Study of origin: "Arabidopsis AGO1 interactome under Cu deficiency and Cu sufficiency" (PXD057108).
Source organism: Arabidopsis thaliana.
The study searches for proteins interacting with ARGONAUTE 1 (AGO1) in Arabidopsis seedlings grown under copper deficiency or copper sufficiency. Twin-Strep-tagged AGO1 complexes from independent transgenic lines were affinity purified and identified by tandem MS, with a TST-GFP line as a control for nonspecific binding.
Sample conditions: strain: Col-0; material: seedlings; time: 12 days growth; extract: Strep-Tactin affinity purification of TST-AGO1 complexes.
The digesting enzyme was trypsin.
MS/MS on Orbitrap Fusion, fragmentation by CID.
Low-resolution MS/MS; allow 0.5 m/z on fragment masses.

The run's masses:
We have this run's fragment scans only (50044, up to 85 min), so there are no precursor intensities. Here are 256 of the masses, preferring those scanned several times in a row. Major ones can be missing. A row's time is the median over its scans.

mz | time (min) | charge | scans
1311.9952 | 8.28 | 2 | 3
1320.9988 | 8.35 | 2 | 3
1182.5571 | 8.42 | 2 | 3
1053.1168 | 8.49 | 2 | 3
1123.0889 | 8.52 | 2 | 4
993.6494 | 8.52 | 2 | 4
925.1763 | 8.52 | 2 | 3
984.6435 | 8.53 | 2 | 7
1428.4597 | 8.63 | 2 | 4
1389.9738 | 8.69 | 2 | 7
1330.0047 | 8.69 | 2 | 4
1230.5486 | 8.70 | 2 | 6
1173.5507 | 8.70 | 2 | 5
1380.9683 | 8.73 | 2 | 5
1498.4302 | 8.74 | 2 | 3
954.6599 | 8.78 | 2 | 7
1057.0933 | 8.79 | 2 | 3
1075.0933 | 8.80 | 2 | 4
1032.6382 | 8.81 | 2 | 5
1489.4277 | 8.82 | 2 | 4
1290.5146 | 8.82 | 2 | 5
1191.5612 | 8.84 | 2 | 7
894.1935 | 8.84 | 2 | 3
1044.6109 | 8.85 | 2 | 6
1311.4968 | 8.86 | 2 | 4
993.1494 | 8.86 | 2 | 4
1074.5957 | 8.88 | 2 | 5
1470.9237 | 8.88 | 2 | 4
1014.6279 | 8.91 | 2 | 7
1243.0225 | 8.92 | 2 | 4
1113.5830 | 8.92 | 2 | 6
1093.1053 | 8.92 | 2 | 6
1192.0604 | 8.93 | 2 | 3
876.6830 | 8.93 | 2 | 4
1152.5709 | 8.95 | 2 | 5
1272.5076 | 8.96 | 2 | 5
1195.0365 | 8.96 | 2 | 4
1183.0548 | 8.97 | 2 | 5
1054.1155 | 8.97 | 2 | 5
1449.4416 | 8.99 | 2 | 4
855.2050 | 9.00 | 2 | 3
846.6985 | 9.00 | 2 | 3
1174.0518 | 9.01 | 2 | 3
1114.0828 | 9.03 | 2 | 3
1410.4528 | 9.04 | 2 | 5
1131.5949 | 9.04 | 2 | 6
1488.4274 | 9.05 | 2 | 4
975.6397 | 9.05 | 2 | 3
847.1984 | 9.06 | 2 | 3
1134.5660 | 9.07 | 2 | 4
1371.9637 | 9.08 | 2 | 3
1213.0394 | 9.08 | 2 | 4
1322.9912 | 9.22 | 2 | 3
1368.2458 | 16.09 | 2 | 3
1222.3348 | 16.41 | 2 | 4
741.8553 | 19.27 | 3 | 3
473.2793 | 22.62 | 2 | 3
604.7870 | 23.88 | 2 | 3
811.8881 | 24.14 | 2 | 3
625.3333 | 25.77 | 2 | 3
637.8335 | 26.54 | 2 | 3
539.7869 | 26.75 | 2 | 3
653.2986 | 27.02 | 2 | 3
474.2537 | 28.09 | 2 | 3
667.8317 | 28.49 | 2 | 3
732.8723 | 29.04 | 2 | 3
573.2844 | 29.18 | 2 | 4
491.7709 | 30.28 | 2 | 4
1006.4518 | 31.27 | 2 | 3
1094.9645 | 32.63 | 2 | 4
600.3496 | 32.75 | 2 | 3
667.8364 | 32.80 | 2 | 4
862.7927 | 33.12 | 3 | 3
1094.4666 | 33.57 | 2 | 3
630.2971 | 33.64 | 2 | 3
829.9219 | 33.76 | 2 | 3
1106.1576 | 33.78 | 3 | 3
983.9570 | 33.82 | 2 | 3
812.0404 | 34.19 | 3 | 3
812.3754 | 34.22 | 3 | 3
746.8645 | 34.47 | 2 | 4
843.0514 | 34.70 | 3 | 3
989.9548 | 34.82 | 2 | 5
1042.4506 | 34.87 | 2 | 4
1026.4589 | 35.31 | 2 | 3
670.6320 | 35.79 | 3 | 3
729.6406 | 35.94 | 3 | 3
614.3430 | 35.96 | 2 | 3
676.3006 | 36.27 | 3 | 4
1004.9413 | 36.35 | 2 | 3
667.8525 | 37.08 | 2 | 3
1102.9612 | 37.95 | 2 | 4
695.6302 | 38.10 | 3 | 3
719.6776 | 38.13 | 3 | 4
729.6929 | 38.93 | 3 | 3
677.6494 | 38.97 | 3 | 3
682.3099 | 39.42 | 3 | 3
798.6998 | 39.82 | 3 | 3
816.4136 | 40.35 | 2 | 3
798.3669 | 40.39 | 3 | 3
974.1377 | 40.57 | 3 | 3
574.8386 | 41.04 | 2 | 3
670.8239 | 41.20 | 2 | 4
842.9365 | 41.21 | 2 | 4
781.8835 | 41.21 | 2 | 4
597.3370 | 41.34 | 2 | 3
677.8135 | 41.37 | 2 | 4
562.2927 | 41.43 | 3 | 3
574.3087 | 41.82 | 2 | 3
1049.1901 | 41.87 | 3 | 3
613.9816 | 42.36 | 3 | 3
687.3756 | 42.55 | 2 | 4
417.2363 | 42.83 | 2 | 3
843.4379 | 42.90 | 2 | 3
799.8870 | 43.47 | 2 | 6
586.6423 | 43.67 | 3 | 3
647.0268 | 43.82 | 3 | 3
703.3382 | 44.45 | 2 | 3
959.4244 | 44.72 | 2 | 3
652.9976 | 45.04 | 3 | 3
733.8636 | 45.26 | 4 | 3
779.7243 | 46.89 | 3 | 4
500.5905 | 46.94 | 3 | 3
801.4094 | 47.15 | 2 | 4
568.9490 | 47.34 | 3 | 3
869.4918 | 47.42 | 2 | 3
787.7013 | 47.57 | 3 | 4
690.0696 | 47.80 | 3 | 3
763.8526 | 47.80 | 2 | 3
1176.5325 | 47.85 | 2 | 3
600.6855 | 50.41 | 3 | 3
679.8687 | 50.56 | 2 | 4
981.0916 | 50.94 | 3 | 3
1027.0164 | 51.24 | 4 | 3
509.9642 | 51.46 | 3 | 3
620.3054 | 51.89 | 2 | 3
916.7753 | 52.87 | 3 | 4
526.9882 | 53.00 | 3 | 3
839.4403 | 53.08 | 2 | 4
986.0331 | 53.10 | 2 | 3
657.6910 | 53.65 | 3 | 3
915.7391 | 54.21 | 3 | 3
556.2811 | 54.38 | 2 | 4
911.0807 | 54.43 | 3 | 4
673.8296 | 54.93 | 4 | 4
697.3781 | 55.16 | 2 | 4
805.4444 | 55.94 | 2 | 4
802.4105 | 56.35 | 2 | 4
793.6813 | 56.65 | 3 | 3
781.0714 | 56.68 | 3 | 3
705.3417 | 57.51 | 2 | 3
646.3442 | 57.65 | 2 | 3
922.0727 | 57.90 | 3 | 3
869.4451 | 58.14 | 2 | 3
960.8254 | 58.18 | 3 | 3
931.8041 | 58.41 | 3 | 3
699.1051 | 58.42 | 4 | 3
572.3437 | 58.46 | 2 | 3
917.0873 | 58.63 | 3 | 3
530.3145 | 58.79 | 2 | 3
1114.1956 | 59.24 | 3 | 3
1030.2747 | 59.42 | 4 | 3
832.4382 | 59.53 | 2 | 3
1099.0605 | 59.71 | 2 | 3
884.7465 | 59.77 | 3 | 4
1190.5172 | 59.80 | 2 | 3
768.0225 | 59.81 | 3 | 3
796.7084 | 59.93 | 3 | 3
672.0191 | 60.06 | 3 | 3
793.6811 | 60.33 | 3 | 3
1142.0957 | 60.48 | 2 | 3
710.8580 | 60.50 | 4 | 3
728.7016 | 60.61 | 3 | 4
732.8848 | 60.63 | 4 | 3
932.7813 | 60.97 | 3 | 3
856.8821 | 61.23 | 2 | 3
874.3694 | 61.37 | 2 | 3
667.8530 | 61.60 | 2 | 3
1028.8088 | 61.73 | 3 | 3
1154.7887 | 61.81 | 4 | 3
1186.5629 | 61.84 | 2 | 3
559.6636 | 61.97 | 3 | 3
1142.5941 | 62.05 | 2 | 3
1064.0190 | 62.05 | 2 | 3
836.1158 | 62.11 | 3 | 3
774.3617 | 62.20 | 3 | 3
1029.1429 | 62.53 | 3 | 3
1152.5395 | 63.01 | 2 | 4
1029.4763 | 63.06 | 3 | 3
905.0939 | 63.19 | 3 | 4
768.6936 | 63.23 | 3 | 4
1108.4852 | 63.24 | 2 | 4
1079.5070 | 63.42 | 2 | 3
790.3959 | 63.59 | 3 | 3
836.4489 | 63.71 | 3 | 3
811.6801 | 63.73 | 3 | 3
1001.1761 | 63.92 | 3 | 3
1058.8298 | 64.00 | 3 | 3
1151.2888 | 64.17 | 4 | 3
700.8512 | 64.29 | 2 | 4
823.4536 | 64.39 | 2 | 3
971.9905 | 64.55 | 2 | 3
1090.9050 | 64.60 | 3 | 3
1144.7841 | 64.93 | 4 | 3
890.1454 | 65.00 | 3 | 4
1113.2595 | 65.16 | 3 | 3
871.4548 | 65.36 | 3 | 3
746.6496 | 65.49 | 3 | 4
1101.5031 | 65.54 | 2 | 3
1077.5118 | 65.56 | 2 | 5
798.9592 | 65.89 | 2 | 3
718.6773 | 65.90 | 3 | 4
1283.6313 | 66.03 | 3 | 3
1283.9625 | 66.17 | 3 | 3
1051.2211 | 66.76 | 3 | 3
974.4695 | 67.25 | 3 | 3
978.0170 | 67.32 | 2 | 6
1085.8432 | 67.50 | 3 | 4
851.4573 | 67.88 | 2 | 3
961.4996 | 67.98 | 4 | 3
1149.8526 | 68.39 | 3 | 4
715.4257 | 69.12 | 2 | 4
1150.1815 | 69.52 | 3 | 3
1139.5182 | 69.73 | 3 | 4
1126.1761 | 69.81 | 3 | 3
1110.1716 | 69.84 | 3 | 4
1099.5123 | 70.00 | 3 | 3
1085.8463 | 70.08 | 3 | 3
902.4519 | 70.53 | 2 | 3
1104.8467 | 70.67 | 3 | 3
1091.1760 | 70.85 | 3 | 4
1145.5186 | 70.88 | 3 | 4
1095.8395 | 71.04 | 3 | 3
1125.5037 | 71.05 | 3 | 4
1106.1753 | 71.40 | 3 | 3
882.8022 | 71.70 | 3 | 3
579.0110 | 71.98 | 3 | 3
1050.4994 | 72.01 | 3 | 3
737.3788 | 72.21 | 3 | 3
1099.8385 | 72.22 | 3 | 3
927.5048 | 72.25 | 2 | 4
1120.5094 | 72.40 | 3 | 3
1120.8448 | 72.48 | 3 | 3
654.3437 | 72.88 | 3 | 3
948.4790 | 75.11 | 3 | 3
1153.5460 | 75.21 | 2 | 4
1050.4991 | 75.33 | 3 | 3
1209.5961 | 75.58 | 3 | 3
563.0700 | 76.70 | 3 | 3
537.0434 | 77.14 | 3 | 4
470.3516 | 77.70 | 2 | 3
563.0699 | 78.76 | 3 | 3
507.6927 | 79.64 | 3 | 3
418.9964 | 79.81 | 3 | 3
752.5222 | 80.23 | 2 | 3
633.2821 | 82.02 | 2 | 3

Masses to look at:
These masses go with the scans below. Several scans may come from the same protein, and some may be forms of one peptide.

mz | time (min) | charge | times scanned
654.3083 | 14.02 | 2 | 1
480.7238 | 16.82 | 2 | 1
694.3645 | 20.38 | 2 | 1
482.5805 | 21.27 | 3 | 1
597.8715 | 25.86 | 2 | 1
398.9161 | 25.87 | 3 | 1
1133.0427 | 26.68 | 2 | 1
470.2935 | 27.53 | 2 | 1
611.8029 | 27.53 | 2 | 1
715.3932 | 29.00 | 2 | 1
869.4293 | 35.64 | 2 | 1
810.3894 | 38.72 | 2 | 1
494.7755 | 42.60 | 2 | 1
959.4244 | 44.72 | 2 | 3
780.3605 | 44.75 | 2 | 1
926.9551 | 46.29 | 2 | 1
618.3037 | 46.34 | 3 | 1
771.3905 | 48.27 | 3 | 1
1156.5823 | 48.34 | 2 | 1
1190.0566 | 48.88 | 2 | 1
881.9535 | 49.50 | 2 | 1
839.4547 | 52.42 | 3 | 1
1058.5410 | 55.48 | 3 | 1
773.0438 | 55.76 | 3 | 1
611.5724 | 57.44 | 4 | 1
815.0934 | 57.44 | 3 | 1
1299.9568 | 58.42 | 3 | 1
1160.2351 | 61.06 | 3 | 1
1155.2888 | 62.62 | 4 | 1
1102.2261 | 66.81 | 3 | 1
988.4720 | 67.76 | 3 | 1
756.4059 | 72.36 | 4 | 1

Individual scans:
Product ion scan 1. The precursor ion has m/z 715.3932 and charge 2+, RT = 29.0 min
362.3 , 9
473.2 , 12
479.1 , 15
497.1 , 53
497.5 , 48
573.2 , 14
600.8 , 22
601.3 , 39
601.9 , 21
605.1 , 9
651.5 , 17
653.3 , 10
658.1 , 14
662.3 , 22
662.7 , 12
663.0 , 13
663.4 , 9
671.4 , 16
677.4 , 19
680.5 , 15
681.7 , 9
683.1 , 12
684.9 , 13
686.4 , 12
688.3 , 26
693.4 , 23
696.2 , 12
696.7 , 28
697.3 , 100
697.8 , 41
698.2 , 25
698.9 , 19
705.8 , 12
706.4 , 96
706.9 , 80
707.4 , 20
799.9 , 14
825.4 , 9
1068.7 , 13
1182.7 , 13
Candidates, best first:
1) RIEQLANATANTK (strong)
Identified fragments: 362.3 -> y3, 605.1 -> y6, 825.4 -> b7, 1068.7 -> b10, 1182.7 -> b11, 693.4 -> b6-H2O, 706.4 -> p-H2O²⁺

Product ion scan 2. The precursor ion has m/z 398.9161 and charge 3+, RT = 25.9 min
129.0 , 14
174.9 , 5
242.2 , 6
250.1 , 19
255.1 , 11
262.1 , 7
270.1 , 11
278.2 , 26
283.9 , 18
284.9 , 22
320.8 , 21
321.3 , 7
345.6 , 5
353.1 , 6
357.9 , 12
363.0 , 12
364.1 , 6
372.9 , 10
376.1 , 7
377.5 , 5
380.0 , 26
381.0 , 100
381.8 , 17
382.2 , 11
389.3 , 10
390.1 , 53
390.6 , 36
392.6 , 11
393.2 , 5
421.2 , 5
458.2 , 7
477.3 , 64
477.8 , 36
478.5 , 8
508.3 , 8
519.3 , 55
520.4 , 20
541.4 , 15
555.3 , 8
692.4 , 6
Candidates, best first:
1) LKLAEIKHSR (very strong)
Identified fragments: 262.1 -> y2, 320.8 -> y5²⁺, 477.3 -> y8²⁺, 541.4 -> y9²⁺, 242.2 -> b2, 555.3 -> b5, 278.2 -> b5²⁺, 390.1 -> b7-H2O²⁺, 393.2 -> p-H2O³⁺

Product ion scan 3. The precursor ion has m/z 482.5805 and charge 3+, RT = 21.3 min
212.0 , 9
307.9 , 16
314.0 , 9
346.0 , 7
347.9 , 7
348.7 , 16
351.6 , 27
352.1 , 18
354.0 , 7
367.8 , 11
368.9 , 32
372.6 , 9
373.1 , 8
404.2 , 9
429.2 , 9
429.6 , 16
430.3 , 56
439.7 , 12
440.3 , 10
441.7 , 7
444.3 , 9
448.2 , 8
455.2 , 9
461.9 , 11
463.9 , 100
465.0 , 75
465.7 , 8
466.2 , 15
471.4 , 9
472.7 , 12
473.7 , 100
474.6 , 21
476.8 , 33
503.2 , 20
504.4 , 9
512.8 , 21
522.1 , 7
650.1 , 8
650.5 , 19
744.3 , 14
Candidates, best first:
1) ERAEEEAKVAADK (strong)
Identified fragments: 404.2 -> y4, 503.2 -> y5, 351.6 -> y7²⁺, 744.3 -> b6, 372.6 -> b6²⁺, 522.1 -> b9²⁺, 512.8 -> b9-H2O²⁺, 476.8 -> p-H2O³⁺

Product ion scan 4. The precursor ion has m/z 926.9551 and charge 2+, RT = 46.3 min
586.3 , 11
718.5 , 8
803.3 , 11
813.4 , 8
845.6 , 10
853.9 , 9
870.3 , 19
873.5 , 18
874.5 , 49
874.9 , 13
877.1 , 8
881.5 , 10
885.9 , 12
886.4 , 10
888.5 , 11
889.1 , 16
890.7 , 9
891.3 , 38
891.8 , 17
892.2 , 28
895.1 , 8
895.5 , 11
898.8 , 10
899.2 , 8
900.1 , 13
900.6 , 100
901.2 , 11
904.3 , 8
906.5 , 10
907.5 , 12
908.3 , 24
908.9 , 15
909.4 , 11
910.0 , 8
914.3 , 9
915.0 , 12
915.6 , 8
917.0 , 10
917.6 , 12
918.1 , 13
Candidates, best first:
1) SC[+57.0215]FEDNKC[+57.0215]LISAPALK (strong)
Identified fragments: 586.3 -> y6, 881.5 -> b7, 874.5 -> y15-H2O²⁺, 918.1 -> p-H2O²⁺

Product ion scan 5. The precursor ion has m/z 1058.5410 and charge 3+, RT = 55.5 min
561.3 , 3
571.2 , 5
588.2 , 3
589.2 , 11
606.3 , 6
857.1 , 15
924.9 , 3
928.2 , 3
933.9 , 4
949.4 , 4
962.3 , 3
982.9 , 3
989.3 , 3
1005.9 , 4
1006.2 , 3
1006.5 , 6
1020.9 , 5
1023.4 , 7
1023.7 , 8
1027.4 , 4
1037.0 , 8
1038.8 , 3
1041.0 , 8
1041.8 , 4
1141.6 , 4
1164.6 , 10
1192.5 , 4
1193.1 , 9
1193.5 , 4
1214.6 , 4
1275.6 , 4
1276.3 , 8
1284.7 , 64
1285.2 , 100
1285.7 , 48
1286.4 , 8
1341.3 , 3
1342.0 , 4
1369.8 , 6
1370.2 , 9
Candidates, best first:
1) ASNYGLPSGPSAPVDAFSSIDHKQPPLAPPR (weak)
Identified fragments: 1037.0 -> y19²⁺, 1193.1 -> y23²⁺, 1284.7 -> y25²⁺, 857.1 -> y25³⁺, 1341.3 -> y26²⁺, 1370.2 -> y27²⁺, 606.3 -> b6, 589.2 -> b6-NH3

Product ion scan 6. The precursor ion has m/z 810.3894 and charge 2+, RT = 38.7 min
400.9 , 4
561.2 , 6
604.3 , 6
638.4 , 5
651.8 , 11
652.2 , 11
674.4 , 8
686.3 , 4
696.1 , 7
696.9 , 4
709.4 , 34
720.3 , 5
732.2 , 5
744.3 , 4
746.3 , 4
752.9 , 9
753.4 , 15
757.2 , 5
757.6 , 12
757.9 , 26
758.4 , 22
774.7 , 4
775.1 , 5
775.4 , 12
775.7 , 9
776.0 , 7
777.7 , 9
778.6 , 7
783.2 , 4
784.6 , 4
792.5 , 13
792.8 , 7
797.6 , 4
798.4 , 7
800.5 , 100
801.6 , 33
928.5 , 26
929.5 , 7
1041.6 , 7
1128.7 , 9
Candidates, best first:
1) SDDSSSIKPVWNER (very strong)
Identified fragments: 604.3 -> y4, 800.5 -> y6, 928.5 -> y7, 1041.6 -> y8, 1128.7 -> y9, 651.8 -> y11²⁺, 709.4 -> y12²⁺, 686.3 -> y5-NH3, 757.9 -> y13-H2O²⁺, 561.2 -> b6-H2O, 674.4 -> b7-H2O, 792.5 -> a8, 929.5 -> y7 M+1

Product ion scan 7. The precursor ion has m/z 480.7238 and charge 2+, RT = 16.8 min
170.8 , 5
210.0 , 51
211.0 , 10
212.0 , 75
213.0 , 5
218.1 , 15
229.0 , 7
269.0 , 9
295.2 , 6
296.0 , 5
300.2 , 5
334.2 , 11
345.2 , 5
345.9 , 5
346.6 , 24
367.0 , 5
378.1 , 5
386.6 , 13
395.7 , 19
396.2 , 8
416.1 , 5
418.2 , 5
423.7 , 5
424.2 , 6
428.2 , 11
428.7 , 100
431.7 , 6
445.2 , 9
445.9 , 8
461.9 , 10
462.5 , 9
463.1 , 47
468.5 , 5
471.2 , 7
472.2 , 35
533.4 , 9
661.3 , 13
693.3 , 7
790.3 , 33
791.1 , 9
Candidates, best first:
1) VAEQDNER (strong)
Identified fragments: 418.2 -> y3, 533.4 -> y4, 661.3 -> y5, 790.3 -> y6, 395.7 -> y6²⁺, 300.2 -> b3, 428.2 -> b4

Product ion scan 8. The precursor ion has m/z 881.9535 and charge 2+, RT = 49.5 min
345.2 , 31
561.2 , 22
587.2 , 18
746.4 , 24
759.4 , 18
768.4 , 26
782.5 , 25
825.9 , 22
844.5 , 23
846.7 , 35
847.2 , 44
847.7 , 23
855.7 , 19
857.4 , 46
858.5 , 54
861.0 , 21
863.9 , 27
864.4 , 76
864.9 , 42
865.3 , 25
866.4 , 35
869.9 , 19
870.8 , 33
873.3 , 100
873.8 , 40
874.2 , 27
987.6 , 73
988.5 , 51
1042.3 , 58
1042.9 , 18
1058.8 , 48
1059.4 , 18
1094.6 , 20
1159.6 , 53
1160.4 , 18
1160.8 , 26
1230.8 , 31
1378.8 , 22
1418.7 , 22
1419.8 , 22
Candidates, best first:
1) LGSQFATAIQNASETPK (very strong)
Identified fragments: 345.2 -> y3, 561.2 -> y5, 746.4 -> y7, 987.6 -> y9, 1058.8 -> y10, 1159.6 -> y11, 1230.8 -> y12, 825.9 -> y16²⁺, 1418.7 -> b14, 587.2 -> b6-NH3, 759.4 -> b8-NH3, 873.3 -> p-H2O²⁺, 988.5 -> y9 M+1, 1419.8 -> b14 M+1

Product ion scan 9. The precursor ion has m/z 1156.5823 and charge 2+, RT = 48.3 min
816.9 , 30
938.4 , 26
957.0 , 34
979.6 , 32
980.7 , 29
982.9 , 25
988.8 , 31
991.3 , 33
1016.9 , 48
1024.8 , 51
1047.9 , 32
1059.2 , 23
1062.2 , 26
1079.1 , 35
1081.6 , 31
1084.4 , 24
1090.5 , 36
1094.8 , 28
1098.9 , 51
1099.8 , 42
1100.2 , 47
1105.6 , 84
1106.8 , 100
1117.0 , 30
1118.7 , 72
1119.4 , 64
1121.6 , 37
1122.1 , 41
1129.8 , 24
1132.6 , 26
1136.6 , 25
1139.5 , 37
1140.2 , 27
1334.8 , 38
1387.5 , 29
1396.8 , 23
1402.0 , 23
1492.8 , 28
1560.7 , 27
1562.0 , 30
Candidates, best first:
1) SVHESVLNIEVFHSNSSDLAK (strong)
Identified fragments: 1105.6 -> y10, 1560.7 -> y14, 979.6 -> b9

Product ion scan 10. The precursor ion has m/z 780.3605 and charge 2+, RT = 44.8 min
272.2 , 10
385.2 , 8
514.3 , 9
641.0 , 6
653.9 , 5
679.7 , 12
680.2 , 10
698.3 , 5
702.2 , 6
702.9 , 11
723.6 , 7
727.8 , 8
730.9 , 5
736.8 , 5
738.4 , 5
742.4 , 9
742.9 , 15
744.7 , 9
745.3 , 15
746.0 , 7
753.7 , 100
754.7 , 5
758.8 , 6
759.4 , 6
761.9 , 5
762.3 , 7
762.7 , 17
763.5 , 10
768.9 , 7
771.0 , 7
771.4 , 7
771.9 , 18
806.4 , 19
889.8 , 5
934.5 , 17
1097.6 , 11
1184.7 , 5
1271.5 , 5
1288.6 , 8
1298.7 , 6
Candidates, best first:
1) FNNSYQYEELPR (very strong)
Identified fragments: 272.2 -> y2, 385.2 -> y3, 514.3 -> y4, 806.4 -> y6, 934.5 -> y7, 1097.6 -> y8, 1184.7 -> y9, 1298.7 -> y10, 1288.6 -> b10, 641.0 -> y10-H2O²⁺, 1271.5 -> b10-NH3, 771.4 -> p-H2O²⁺

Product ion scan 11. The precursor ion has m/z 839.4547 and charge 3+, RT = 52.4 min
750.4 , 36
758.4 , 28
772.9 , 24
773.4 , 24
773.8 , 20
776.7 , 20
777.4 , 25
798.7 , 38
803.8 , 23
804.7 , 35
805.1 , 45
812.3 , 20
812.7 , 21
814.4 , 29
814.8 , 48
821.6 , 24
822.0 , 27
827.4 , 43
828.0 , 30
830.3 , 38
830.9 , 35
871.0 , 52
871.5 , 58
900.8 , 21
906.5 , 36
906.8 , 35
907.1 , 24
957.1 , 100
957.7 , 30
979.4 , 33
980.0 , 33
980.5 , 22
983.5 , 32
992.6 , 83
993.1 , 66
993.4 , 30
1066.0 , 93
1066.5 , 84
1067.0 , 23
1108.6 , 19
Candidates, best first:
1) LGSQFATAIQNASETPKVQVATVR (strong)
Identified fragments: 900.8 -> y8, 750.4 -> y14²⁺, 814.8 -> y15²⁺, 871.0 -> y16²⁺, 906.5 -> y17²⁺, 957.1 -> y18²⁺, 992.6 -> y19²⁺, 1066.0 -> y20²⁺, 758.4 -> b8-H2O

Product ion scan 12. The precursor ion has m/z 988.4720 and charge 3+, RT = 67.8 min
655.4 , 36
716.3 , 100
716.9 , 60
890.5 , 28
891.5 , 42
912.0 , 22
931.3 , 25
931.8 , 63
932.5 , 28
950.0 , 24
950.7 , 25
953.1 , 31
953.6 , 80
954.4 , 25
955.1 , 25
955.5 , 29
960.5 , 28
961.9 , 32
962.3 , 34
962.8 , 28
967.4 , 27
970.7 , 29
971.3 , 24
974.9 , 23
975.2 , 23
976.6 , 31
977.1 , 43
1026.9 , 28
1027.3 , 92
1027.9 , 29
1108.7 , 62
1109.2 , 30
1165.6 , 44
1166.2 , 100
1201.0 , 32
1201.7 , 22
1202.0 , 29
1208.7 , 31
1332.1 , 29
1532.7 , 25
Candidates, best first:
1) TAENFANYTGDQGYPGGRFFDPLGLAGK (strong)
Identified fragments: 655.4 -> y7, 716.3 -> y14²⁺, 890.5 -> y17²⁺, 976.6 -> y19²⁺, 1027.3 -> y20²⁺, 1108.7 -> y21²⁺, 1165.6 -> y22²⁺, 1201.0 -> y23²⁺, 1332.1 -> y25²⁺, 931.3 -> y26³⁺, 955.1 -> y27³⁺, 1532.7 -> b14, 950.7 -> b18²⁺

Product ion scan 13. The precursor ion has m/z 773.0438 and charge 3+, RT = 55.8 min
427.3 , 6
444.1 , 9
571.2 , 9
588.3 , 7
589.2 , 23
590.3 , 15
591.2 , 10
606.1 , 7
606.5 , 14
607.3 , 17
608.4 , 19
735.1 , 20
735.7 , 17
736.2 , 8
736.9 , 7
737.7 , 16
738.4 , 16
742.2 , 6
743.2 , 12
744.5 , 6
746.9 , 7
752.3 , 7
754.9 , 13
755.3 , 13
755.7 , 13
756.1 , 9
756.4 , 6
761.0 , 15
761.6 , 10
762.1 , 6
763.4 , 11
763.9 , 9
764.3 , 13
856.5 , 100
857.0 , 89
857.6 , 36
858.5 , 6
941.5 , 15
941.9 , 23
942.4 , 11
Candidates, best first:
1) ASNYGLPSGPSAPVDAFSSIDHK (weak)
Identified fragments: 608.4 -> y11²⁺, 764.3 -> y15²⁺, 856.5 -> y17²⁺, 941.9 -> y19²⁺, 606.5 -> b6, 743.2 -> b16²⁺, 588.3 -> b6-H2O, 589.2 -> b6-NH3

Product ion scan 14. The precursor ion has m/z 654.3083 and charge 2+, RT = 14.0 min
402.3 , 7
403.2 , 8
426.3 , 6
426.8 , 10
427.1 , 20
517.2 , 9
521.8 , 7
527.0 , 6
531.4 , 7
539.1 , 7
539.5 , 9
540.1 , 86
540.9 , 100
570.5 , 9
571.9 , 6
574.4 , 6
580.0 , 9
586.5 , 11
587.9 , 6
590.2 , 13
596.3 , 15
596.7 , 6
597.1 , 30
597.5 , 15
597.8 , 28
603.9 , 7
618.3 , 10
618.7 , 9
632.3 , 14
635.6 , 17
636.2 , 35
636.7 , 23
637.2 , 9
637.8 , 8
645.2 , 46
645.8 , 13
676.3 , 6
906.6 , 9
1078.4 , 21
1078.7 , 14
Candidates, best first:
1) TKGDDDSEGKQK (very strong)
Identified fragments: 403.2 -> y3, 676.3 -> y6, 906.6 -> y8, 1078.4 -> y10, 540.1 -> y10²⁺, 603.9 -> y11²⁺, 402.3 -> b4, 517.2 -> b5, 632.3 -> b6, 645.2 -> p-H2O²⁺

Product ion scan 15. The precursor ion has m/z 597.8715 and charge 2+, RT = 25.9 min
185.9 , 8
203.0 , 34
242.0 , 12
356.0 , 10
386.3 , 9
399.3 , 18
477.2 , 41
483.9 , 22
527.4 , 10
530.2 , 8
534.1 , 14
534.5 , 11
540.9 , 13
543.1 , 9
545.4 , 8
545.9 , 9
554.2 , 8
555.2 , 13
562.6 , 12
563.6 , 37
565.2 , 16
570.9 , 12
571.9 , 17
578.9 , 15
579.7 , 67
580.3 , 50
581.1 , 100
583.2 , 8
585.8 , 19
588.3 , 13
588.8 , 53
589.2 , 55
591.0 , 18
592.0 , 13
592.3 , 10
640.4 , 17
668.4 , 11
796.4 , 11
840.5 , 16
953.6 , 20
Candidates, best first:
1) LKLAEIKHSR (very strong)
Identified fragments: 399.3 -> y3, 527.4 -> y4, 640.4 -> y5, 840.5 -> y7, 953.6 -> y8, 477.2 -> y8²⁺, 668.4 -> b6, 796.4 -> b7, 589.2 -> p-H2O²⁺

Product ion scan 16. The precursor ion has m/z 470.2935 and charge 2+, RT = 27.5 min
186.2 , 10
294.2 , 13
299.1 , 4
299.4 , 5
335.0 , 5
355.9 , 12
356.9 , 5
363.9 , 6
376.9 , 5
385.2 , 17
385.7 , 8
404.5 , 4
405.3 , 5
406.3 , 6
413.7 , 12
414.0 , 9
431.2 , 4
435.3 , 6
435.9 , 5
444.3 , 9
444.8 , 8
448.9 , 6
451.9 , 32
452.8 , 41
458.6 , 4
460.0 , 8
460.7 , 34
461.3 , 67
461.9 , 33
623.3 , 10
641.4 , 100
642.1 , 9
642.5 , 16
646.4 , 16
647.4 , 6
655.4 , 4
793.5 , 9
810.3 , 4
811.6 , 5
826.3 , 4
Candidates, best first:
1) LGKPLHFK (very strong)
Identified fragments: 294.2 -> y2, 431.2 -> y3, 641.4 -> y5, 385.2 -> y6²⁺, 413.7 -> y7²⁺, 299.4 -> b3, 646.4 -> b6, 793.5 -> b7, 461.3 -> p-H2O²⁺, 647.4 -> b6 M+1

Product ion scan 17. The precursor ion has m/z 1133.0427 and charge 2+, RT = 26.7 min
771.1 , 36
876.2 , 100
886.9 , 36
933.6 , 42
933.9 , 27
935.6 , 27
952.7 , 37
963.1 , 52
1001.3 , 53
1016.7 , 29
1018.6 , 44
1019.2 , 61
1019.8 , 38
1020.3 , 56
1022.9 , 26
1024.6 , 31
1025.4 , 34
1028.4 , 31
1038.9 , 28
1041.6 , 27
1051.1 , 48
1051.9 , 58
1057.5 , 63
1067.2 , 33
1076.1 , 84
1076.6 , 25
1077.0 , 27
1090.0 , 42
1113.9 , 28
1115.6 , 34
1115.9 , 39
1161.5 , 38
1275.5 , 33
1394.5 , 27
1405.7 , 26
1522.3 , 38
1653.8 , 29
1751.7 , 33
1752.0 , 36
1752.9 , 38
Candidates, best first:
1) LSSLNPGSDEKTEETSDEKAK (strong)
Identified fragments: 1394.5 -> y12, 1653.8 -> y15, 876.2 -> y16²⁺, 1076.6 -> y20²⁺

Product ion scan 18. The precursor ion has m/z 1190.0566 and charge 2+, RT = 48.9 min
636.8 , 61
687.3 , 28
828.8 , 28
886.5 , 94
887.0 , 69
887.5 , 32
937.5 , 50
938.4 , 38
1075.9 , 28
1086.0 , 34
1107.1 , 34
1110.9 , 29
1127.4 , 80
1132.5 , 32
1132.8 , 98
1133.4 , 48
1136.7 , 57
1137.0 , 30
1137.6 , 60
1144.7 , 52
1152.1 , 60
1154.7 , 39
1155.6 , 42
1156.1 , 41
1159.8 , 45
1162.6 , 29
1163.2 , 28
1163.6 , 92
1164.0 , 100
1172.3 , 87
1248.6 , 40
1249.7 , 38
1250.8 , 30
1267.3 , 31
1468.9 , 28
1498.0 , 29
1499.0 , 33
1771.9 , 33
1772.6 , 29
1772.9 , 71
Candidates, best first:
1) LSSYGVPNGPSAPVDYSPYDHR at M+1 (weak)
2) LSSYGVPN[+0.9840]GPSAPVDYSPYDHR (very weak)
Identified fragments (best match): 687.3 -> y5, 937.5 -> y7, 1248.6 -> y10, 1771.9 -> y16, 886.5 -> y16²⁺, 828.8 -> y15-H2O²⁺, 938.4 -> y7 M+1, 1249.7 -> y10 M+1

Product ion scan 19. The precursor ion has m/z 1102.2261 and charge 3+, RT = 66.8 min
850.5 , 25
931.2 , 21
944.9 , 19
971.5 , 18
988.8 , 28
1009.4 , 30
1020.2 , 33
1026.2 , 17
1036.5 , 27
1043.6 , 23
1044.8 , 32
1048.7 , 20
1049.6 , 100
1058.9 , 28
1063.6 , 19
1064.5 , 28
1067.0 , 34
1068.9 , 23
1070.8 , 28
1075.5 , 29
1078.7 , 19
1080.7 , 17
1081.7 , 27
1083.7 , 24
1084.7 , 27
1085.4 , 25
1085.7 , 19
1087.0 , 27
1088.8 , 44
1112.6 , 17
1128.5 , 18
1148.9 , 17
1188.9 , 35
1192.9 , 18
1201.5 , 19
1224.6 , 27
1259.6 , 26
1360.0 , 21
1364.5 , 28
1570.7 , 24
Candidates, best first:
1) LSEKEAEAASLAEDAQQKADAVGVTVDGLFNK (strong)
Identified fragments: 1049.6 -> y10, 931.2 -> y18²⁺, 988.8 -> y19²⁺, 1088.8 -> y21²⁺, 1188.9 -> y23²⁺, 1224.6 -> y24²⁺, 1259.6 -> y25²⁺, 1360.0 -> y27²⁺, 1043.6 -> b20²⁺, 1128.5 -> b22²⁺, 1364.5 -> b27²⁺, 1112.6 -> b11-NH3

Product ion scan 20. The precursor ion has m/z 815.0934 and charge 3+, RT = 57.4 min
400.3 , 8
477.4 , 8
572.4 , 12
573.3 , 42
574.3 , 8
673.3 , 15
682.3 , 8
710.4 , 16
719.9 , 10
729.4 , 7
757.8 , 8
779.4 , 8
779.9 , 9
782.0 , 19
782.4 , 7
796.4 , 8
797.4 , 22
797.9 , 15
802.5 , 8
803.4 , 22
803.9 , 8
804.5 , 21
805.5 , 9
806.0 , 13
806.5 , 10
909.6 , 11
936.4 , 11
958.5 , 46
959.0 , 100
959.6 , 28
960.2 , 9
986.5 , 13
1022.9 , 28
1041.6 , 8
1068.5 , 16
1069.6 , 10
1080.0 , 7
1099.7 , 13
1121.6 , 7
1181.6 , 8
Candidates, best first:
1) NGDLKPYVVLYLDQDHPLSTR (very strong)
Identified fragments: 573.3 -> y5, 710.4 -> y6, 477.4 -> y8²⁺, 1068.5 -> y9, 1181.6 -> y10, 673.3 -> y11²⁺, 729.4 -> y12²⁺, 958.5 -> y16²⁺, 1022.9 -> y17²⁺, 682.3 -> y17³⁺, 719.9 -> y18³⁺, 400.3 -> b4, 986.5 -> b9, 1099.7 -> b10, 936.4 -> y8-NH3 or b16²⁺, 574.3 -> y5 M+1, 1069.6 -> y9 M+1

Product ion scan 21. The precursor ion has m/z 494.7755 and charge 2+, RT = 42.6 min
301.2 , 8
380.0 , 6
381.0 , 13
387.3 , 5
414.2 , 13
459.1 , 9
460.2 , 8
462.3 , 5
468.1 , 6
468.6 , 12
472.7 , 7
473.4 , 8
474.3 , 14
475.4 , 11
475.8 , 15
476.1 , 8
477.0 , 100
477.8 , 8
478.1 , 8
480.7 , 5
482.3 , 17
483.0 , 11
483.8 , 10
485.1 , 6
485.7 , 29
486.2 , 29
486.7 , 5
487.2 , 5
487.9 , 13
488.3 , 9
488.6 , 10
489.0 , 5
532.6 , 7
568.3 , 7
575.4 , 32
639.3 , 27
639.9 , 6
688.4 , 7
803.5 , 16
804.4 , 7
Candidates, best first:
1) ANDLTSIVR (very strong)
Identified fragments: 387.3 -> y3, 474.3 -> y4, 575.4 -> y5, 803.5 -> y7, 301.2 -> b3, 414.2 -> b4, 485.7 -> p-H2O²⁺, 804.4 -> y7 M+1

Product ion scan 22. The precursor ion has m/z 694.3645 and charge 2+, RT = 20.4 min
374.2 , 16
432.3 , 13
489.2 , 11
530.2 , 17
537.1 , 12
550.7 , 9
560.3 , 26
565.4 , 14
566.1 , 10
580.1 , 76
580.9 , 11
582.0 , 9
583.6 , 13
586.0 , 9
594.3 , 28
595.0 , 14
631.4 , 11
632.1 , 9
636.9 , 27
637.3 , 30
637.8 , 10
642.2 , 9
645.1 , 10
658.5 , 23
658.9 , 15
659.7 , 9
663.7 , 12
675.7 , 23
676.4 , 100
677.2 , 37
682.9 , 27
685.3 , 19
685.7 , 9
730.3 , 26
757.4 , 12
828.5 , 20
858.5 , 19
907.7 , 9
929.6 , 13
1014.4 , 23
Candidates, best first:
1) AEEEAKVAADKAR (very strong)
Identified fragments: 374.2 -> y3, 489.2 -> y4, 560.3 -> y5, 631.4 -> y6, 730.3 -> y7, 858.5 -> y8, 929.6 -> y9, 594.3 -> y11²⁺, 658.9 -> y12²⁺, 530.2 -> b5, 757.4 -> b7, 828.5 -> b8, 1014.4 -> b10, 685.3 -> p-H2O²⁺

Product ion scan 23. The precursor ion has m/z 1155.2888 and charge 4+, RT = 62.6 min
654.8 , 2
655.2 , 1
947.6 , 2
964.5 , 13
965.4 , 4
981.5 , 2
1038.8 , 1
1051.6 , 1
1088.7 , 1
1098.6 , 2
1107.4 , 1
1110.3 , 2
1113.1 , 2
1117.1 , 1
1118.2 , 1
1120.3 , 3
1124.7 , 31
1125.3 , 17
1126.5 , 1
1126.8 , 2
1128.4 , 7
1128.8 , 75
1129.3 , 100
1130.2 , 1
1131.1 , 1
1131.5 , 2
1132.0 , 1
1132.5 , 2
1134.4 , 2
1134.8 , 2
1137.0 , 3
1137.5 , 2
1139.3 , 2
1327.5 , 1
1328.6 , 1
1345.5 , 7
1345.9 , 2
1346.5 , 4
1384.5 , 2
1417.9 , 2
Candidates, best first: no reliable match

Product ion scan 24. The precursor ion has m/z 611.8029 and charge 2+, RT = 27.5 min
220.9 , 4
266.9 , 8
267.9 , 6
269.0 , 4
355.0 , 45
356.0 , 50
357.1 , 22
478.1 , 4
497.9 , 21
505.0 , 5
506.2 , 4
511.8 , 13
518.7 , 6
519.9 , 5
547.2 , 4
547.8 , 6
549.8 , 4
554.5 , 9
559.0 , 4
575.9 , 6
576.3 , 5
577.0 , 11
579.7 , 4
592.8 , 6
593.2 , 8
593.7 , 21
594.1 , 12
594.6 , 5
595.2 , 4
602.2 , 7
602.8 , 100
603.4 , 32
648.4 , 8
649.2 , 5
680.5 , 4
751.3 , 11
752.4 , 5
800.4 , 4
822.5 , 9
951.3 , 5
Candidates, best first:
1) EAAEAAKEFEK (very strong)
Identified fragments: 680.5 -> y5, 751.3 -> y6, 822.5 -> y7, 951.3 -> y8, 511.8 -> y9²⁺, 547.2 -> y10²⁺, 800.4 -> b8, 602.8 -> p-H2O²⁺, 752.4 -> y6 M+1

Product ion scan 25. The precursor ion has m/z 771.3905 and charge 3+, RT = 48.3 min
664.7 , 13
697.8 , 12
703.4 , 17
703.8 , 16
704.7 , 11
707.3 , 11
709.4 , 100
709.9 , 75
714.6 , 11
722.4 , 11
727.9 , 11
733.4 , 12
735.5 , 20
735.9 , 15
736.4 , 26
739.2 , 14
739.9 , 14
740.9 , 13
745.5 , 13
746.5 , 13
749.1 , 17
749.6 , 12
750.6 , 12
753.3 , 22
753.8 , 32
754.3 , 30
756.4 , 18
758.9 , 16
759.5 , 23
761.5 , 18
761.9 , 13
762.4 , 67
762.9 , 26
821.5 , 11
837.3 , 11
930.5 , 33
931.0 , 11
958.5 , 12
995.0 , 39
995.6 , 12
Candidates, best first:
1) SVHESVLNIEVFHSNSSDLAK (strong)
Identified fragments: 821.5 -> y8, 958.5 -> y9, 930.5 -> y17²⁺, 995.0 -> y18²⁺, 709.4 -> y19³⁺, 746.5 -> b13²⁺

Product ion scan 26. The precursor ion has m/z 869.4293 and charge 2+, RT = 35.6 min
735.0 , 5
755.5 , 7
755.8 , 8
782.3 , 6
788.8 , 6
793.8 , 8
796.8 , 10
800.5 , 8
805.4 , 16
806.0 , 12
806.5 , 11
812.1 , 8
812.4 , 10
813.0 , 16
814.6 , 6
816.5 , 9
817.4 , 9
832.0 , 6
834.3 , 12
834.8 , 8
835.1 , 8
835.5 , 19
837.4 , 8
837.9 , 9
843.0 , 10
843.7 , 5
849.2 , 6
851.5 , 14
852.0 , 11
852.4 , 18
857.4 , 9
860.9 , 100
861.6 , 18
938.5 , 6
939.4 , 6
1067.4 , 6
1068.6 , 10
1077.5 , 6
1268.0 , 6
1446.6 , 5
Candidates, best first:
1) EAAEAAKEFEKQMQK (weak)
Identified fragments: 938.5 -> y7, 1067.4 -> y8, 800.5 -> b8, 782.3 -> b8-H2O, 1446.6 -> b13-NH3, 860.9 -> p-H2O²⁺

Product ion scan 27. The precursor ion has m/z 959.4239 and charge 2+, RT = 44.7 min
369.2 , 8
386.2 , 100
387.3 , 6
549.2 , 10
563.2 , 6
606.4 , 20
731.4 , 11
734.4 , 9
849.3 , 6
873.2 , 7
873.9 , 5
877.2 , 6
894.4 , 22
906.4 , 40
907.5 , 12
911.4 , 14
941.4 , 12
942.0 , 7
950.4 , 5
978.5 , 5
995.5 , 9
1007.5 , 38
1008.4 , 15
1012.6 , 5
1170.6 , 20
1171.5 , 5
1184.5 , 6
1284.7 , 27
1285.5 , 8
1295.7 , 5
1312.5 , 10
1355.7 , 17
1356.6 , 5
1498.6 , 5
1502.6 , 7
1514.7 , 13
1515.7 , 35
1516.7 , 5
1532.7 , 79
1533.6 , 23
Candidates, best first:
1) TAENFANYTGDQGYPGGR (very strong)
Identified fragments: 386.2 -> y4, 549.2 -> y5, 606.4 -> y6, 734.4 -> y7, 849.3 -> y8, 906.4 -> y9, 1007.5 -> y10, 1170.6 -> y11, 1284.7 -> y12, 1355.7 -> y13, 1502.6 -> y14, 563.2 -> b5, 911.4 -> b8, 1012.6 -> b9, 1184.5 -> b11, 1312.5 -> b12, 1532.7 -> b14, 369.2 -> y4-NH3, 731.4 -> b7-NH3, 894.4 -> b8-NH3, 995.5 -> b9-NH3, 1295.7 -> b12-NH3, 1514.7 -> b14-H2O, 1515.7 -> b14-NH3, 950.4 -> p-H2O²⁺, 387.3 -> y4 M+1, 907.5 -> y9 M+1, 1008.4 -> y10 M+1, 1171.5 -> y11 M+1, 1285.5 -> y12 M+1, 1356.6 -> y13 M+1, 1516.7 -> b14-NH3 M+1, 1533.6 -> b14 M+1

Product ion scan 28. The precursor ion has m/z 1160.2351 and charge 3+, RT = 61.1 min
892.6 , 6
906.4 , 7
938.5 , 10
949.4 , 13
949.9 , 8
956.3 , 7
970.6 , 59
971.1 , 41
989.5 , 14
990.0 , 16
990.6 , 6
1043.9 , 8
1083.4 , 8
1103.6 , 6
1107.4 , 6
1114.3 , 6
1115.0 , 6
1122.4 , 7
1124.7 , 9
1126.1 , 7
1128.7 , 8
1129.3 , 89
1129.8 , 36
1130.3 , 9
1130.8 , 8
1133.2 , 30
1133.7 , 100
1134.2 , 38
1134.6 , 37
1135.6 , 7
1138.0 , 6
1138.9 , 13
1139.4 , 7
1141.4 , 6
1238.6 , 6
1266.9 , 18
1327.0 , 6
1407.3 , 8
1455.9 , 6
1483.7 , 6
Candidates, best first: no peptide assigned

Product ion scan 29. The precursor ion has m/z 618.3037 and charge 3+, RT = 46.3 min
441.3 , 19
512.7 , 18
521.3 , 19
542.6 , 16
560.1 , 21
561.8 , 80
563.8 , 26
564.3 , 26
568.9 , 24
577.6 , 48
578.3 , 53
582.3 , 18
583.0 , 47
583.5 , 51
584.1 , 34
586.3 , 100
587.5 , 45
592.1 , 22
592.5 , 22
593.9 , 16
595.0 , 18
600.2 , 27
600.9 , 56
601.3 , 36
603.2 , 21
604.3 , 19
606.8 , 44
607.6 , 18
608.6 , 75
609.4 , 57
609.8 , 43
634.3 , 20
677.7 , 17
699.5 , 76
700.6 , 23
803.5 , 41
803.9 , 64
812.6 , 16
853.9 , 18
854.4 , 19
Candidates, best first:
1) SC[+57.0215]FEDNKC[+57.0215]LISAPALK (very strong)
Identified fragments: 586.3 -> y6, 699.5 -> y7, 812.6 -> y8, 803.9 -> y14²⁺, 441.3 -> b7²⁺, 521.3 -> b8²⁺, 577.6 -> b9²⁺, 634.3 -> b10²⁺, 677.7 -> b11²⁺, 854.4 -> b15²⁺, 568.9 -> b9-H2O²⁺, 700.6 -> y7 M+1

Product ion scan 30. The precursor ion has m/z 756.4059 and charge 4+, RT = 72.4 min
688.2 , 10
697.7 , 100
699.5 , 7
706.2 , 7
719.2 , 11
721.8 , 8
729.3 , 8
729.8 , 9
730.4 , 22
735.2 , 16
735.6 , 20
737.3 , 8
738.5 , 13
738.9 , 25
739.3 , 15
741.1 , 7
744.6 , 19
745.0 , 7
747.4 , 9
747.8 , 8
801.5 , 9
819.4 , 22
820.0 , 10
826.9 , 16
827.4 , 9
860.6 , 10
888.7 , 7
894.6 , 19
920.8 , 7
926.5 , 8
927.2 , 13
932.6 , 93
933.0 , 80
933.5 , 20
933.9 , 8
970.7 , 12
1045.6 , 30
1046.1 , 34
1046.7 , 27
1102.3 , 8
Candidates, best first:
1) LIDSDGSMIPELINSLELVRPSGRPQ[+0.9840]GK (very weak)
2) LIDSDGSMIPELINSLELVRPSGR[+0.9840]PQGK (very weak)
3) LIDSDGSMIPELIN[+0.9840]SLELVRPSGRPQGK (very weak)
Identified fragments (best match): 730.4 -> y7, 827.4 -> y8, 820.0 -> y15²⁺, 933.0 -> y17²⁺, 1046.1 -> y19²⁺, 697.7 -> y19³⁺, 688.2 -> b7, 819.4 -> b8

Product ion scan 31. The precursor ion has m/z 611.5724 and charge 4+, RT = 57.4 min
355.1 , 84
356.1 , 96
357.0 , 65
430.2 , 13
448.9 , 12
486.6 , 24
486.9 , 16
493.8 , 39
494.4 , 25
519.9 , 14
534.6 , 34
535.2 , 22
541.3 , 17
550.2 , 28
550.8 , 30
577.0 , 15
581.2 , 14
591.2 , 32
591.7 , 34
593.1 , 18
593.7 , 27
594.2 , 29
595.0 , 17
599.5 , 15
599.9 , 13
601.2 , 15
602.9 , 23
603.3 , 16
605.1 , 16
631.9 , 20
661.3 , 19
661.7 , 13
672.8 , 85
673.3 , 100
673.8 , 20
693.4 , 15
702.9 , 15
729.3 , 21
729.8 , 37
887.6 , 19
Candidates, best first:
1) NGDLKPYVVLYLDQDHPLSTR (strong)
Identified fragments: 591.7 -> y10²⁺, 673.3 -> y11²⁺, 729.8 -> y12²⁺, 486.9 -> y12³⁺, 519.9 -> y13³⁺, 887.6 -> b8, 493.8 -> b9²⁺, 550.2 -> b10²⁺, 631.9 -> b11²⁺, 693.4 -> y6-NH3

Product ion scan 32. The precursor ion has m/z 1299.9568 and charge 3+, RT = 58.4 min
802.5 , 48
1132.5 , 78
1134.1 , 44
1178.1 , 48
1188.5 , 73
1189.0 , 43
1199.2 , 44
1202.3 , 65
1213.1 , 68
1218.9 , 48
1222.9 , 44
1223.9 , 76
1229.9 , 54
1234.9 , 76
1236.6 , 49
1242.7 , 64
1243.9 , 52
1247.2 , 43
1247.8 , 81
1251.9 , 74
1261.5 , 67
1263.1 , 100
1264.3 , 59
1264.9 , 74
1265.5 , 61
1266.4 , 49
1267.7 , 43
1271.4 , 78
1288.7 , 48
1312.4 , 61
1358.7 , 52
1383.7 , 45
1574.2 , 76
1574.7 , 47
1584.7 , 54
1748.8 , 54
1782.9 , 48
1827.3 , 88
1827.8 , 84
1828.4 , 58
Candidates, best first:
1) TSLTEDFSPEKAYNVVVSAEGSNSGSGSSSSEAYKVPK at M+2 (weak)
Identified fragments: 1383.7 -> y14, 1584.7 -> y16, 1199.2 -> y35³⁺, 1827.3 -> b36²⁺

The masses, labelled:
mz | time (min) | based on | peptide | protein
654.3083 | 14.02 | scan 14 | TKGDDDSEGKQK | PTAC16
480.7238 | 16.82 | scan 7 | VAEQDNER | ABCG36 (or a close relative)
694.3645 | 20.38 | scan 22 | AEEEAKVAADKAR | PTAC16
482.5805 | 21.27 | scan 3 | ERAEEEAKVAADK | PTAC16
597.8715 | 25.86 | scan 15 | LKLAEIKHSR | Chlorophyll a-b binding protein, chloroplastic (A0A654EA44)
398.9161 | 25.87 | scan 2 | LKLAEIKHSR | Chlorophyll a-b binding protein, chloroplastic (A0A654EA44)
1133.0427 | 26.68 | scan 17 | LSSLNPGSDEKTEETSDEKAK | HHL1
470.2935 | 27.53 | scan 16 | LGKPLHFK | CYP18-4
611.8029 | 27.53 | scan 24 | EAAEAAKEFEK | PTAC16
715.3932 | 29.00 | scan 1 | RIEQLANATANTK | hypothetical protein (A0A7G2F8C9)
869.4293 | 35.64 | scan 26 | EAAEAAKEFEKQMQK (uncertain) | PTAC16, if the peptide is right
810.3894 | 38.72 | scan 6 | SDDSSSIKPVWNER | Calcium-dependent lipid-binding (CaLB domain) family protein (Q9LNV0)
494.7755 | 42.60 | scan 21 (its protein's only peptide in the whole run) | ANDLTSIVR | P4H10 (rests on one peptide)
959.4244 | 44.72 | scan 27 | TAENFANYTGDQGYPGGR | Chlorophyll a-b binding protein, chloroplastic (A0A654EA44)
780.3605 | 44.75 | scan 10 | FNNSYQYEELPR | Putative retroelement pol polyprotein (Q9SLL4)
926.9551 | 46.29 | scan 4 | SC[+57.0215]FEDNKC[+57.0215]LISAPALK | NBP35
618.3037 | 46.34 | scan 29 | SC[+57.0215]FEDNKC[+57.0215]LISAPALK | NBP35
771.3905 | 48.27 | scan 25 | SVHESVLNIEVFHSNSSDLAK | Calcium-dependent lipid-binding (CaLB domain) family protein (Q9LNV0)
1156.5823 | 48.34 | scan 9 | SVHESVLNIEVFHSNSSDLAK | Calcium-dependent lipid-binding (CaLB domain) family protein (Q9LNV0)
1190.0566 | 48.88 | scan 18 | LSSYGVPNGPSAPVDYSPYDHR at M+1 (only a guess) | Calcium-dependent lipid-binding (CaLB domain) family protein (Q9LNV0), if the peptide is right
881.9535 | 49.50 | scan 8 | LGSQFATAIQNASETPK | PTAC16
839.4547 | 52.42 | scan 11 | LGSQFATAIQNASETPKVQVATVR | PTAC16
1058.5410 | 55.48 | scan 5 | ASNYGLPSGPSAPVDAFSSIDHKQPPLAPPR (uncertain) | Calcium-dependent lipid-binding (CaLB domain) family protein (Q9LNV0), if the peptide is right
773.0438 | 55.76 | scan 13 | ASNYGLPSGPSAPVDAFSSIDHK (uncertain) | Calcium-dependent lipid-binding (CaLB domain) family protein (Q9LNV0), if the peptide is right
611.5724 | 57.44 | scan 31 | NGDLKPYVVLYLDQDHPLSTR | Calcium-dependent lipid-binding (CaLB domain) family protein (Q9LNV0)
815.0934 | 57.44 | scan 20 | NGDLKPYVVLYLDQDHPLSTR | Calcium-dependent lipid-binding (CaLB domain) family protein (Q9LNV0)
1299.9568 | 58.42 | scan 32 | TSLTEDFSPEKAYNVVVSAEGSNSGSGSSSSEAYKVPK at M+2 (uncertain) | PTAC16, if the peptide is right
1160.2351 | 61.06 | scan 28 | unassigned | -
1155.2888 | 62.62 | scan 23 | unassigned | -
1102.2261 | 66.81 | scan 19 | LSEKEAEAASLAEDAQQKADAVGVTVDGLFNK | PTAC16
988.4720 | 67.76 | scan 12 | TAENFANYTGDQGYPGGRFFDPLGLAGK | Chlorophyll a-b binding protein, chloroplastic (A0A654EA44)
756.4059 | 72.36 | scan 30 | LIDSDGSMIPELINSLELVRPSGRPQ[+0.9840]GK (only a guess) | Calcium-dependent lipid-binding (CaLB domain) family protein (Q9LNV0), if the peptide is right

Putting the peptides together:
- Scans 2, 12, 15 and 27: 3 peptides of Chlorophyll a-b binding protein, chloroplastic (AN1_LOCUS1714, A0A654EA44). These scans cover residues 181-208 and 224-233 of its 258 residues.
- Scans 3, 8, 11, 14, 19, 22 and 24: 7 peptides of Protein PLASTID TRANSCRIPTIONALLY ACTIVE 16, chloroplastic (PTAC16, Q9STF2). These scans cover residues 41-52, 356-381, 386-417 and 430-453 of its 510 residues. Scans 26 and 32 may belong here too.
- Scans 6, 9, 20, 25 and 31: 3 peptides of Calcium-dependent lipid-binding (CaLB domain) family protein (At1g07310, Q9LNV0). These scans cover residues 26-60 and 68-88 of its 352 residues. Scans 5, 13, 18 and 30 may belong here too.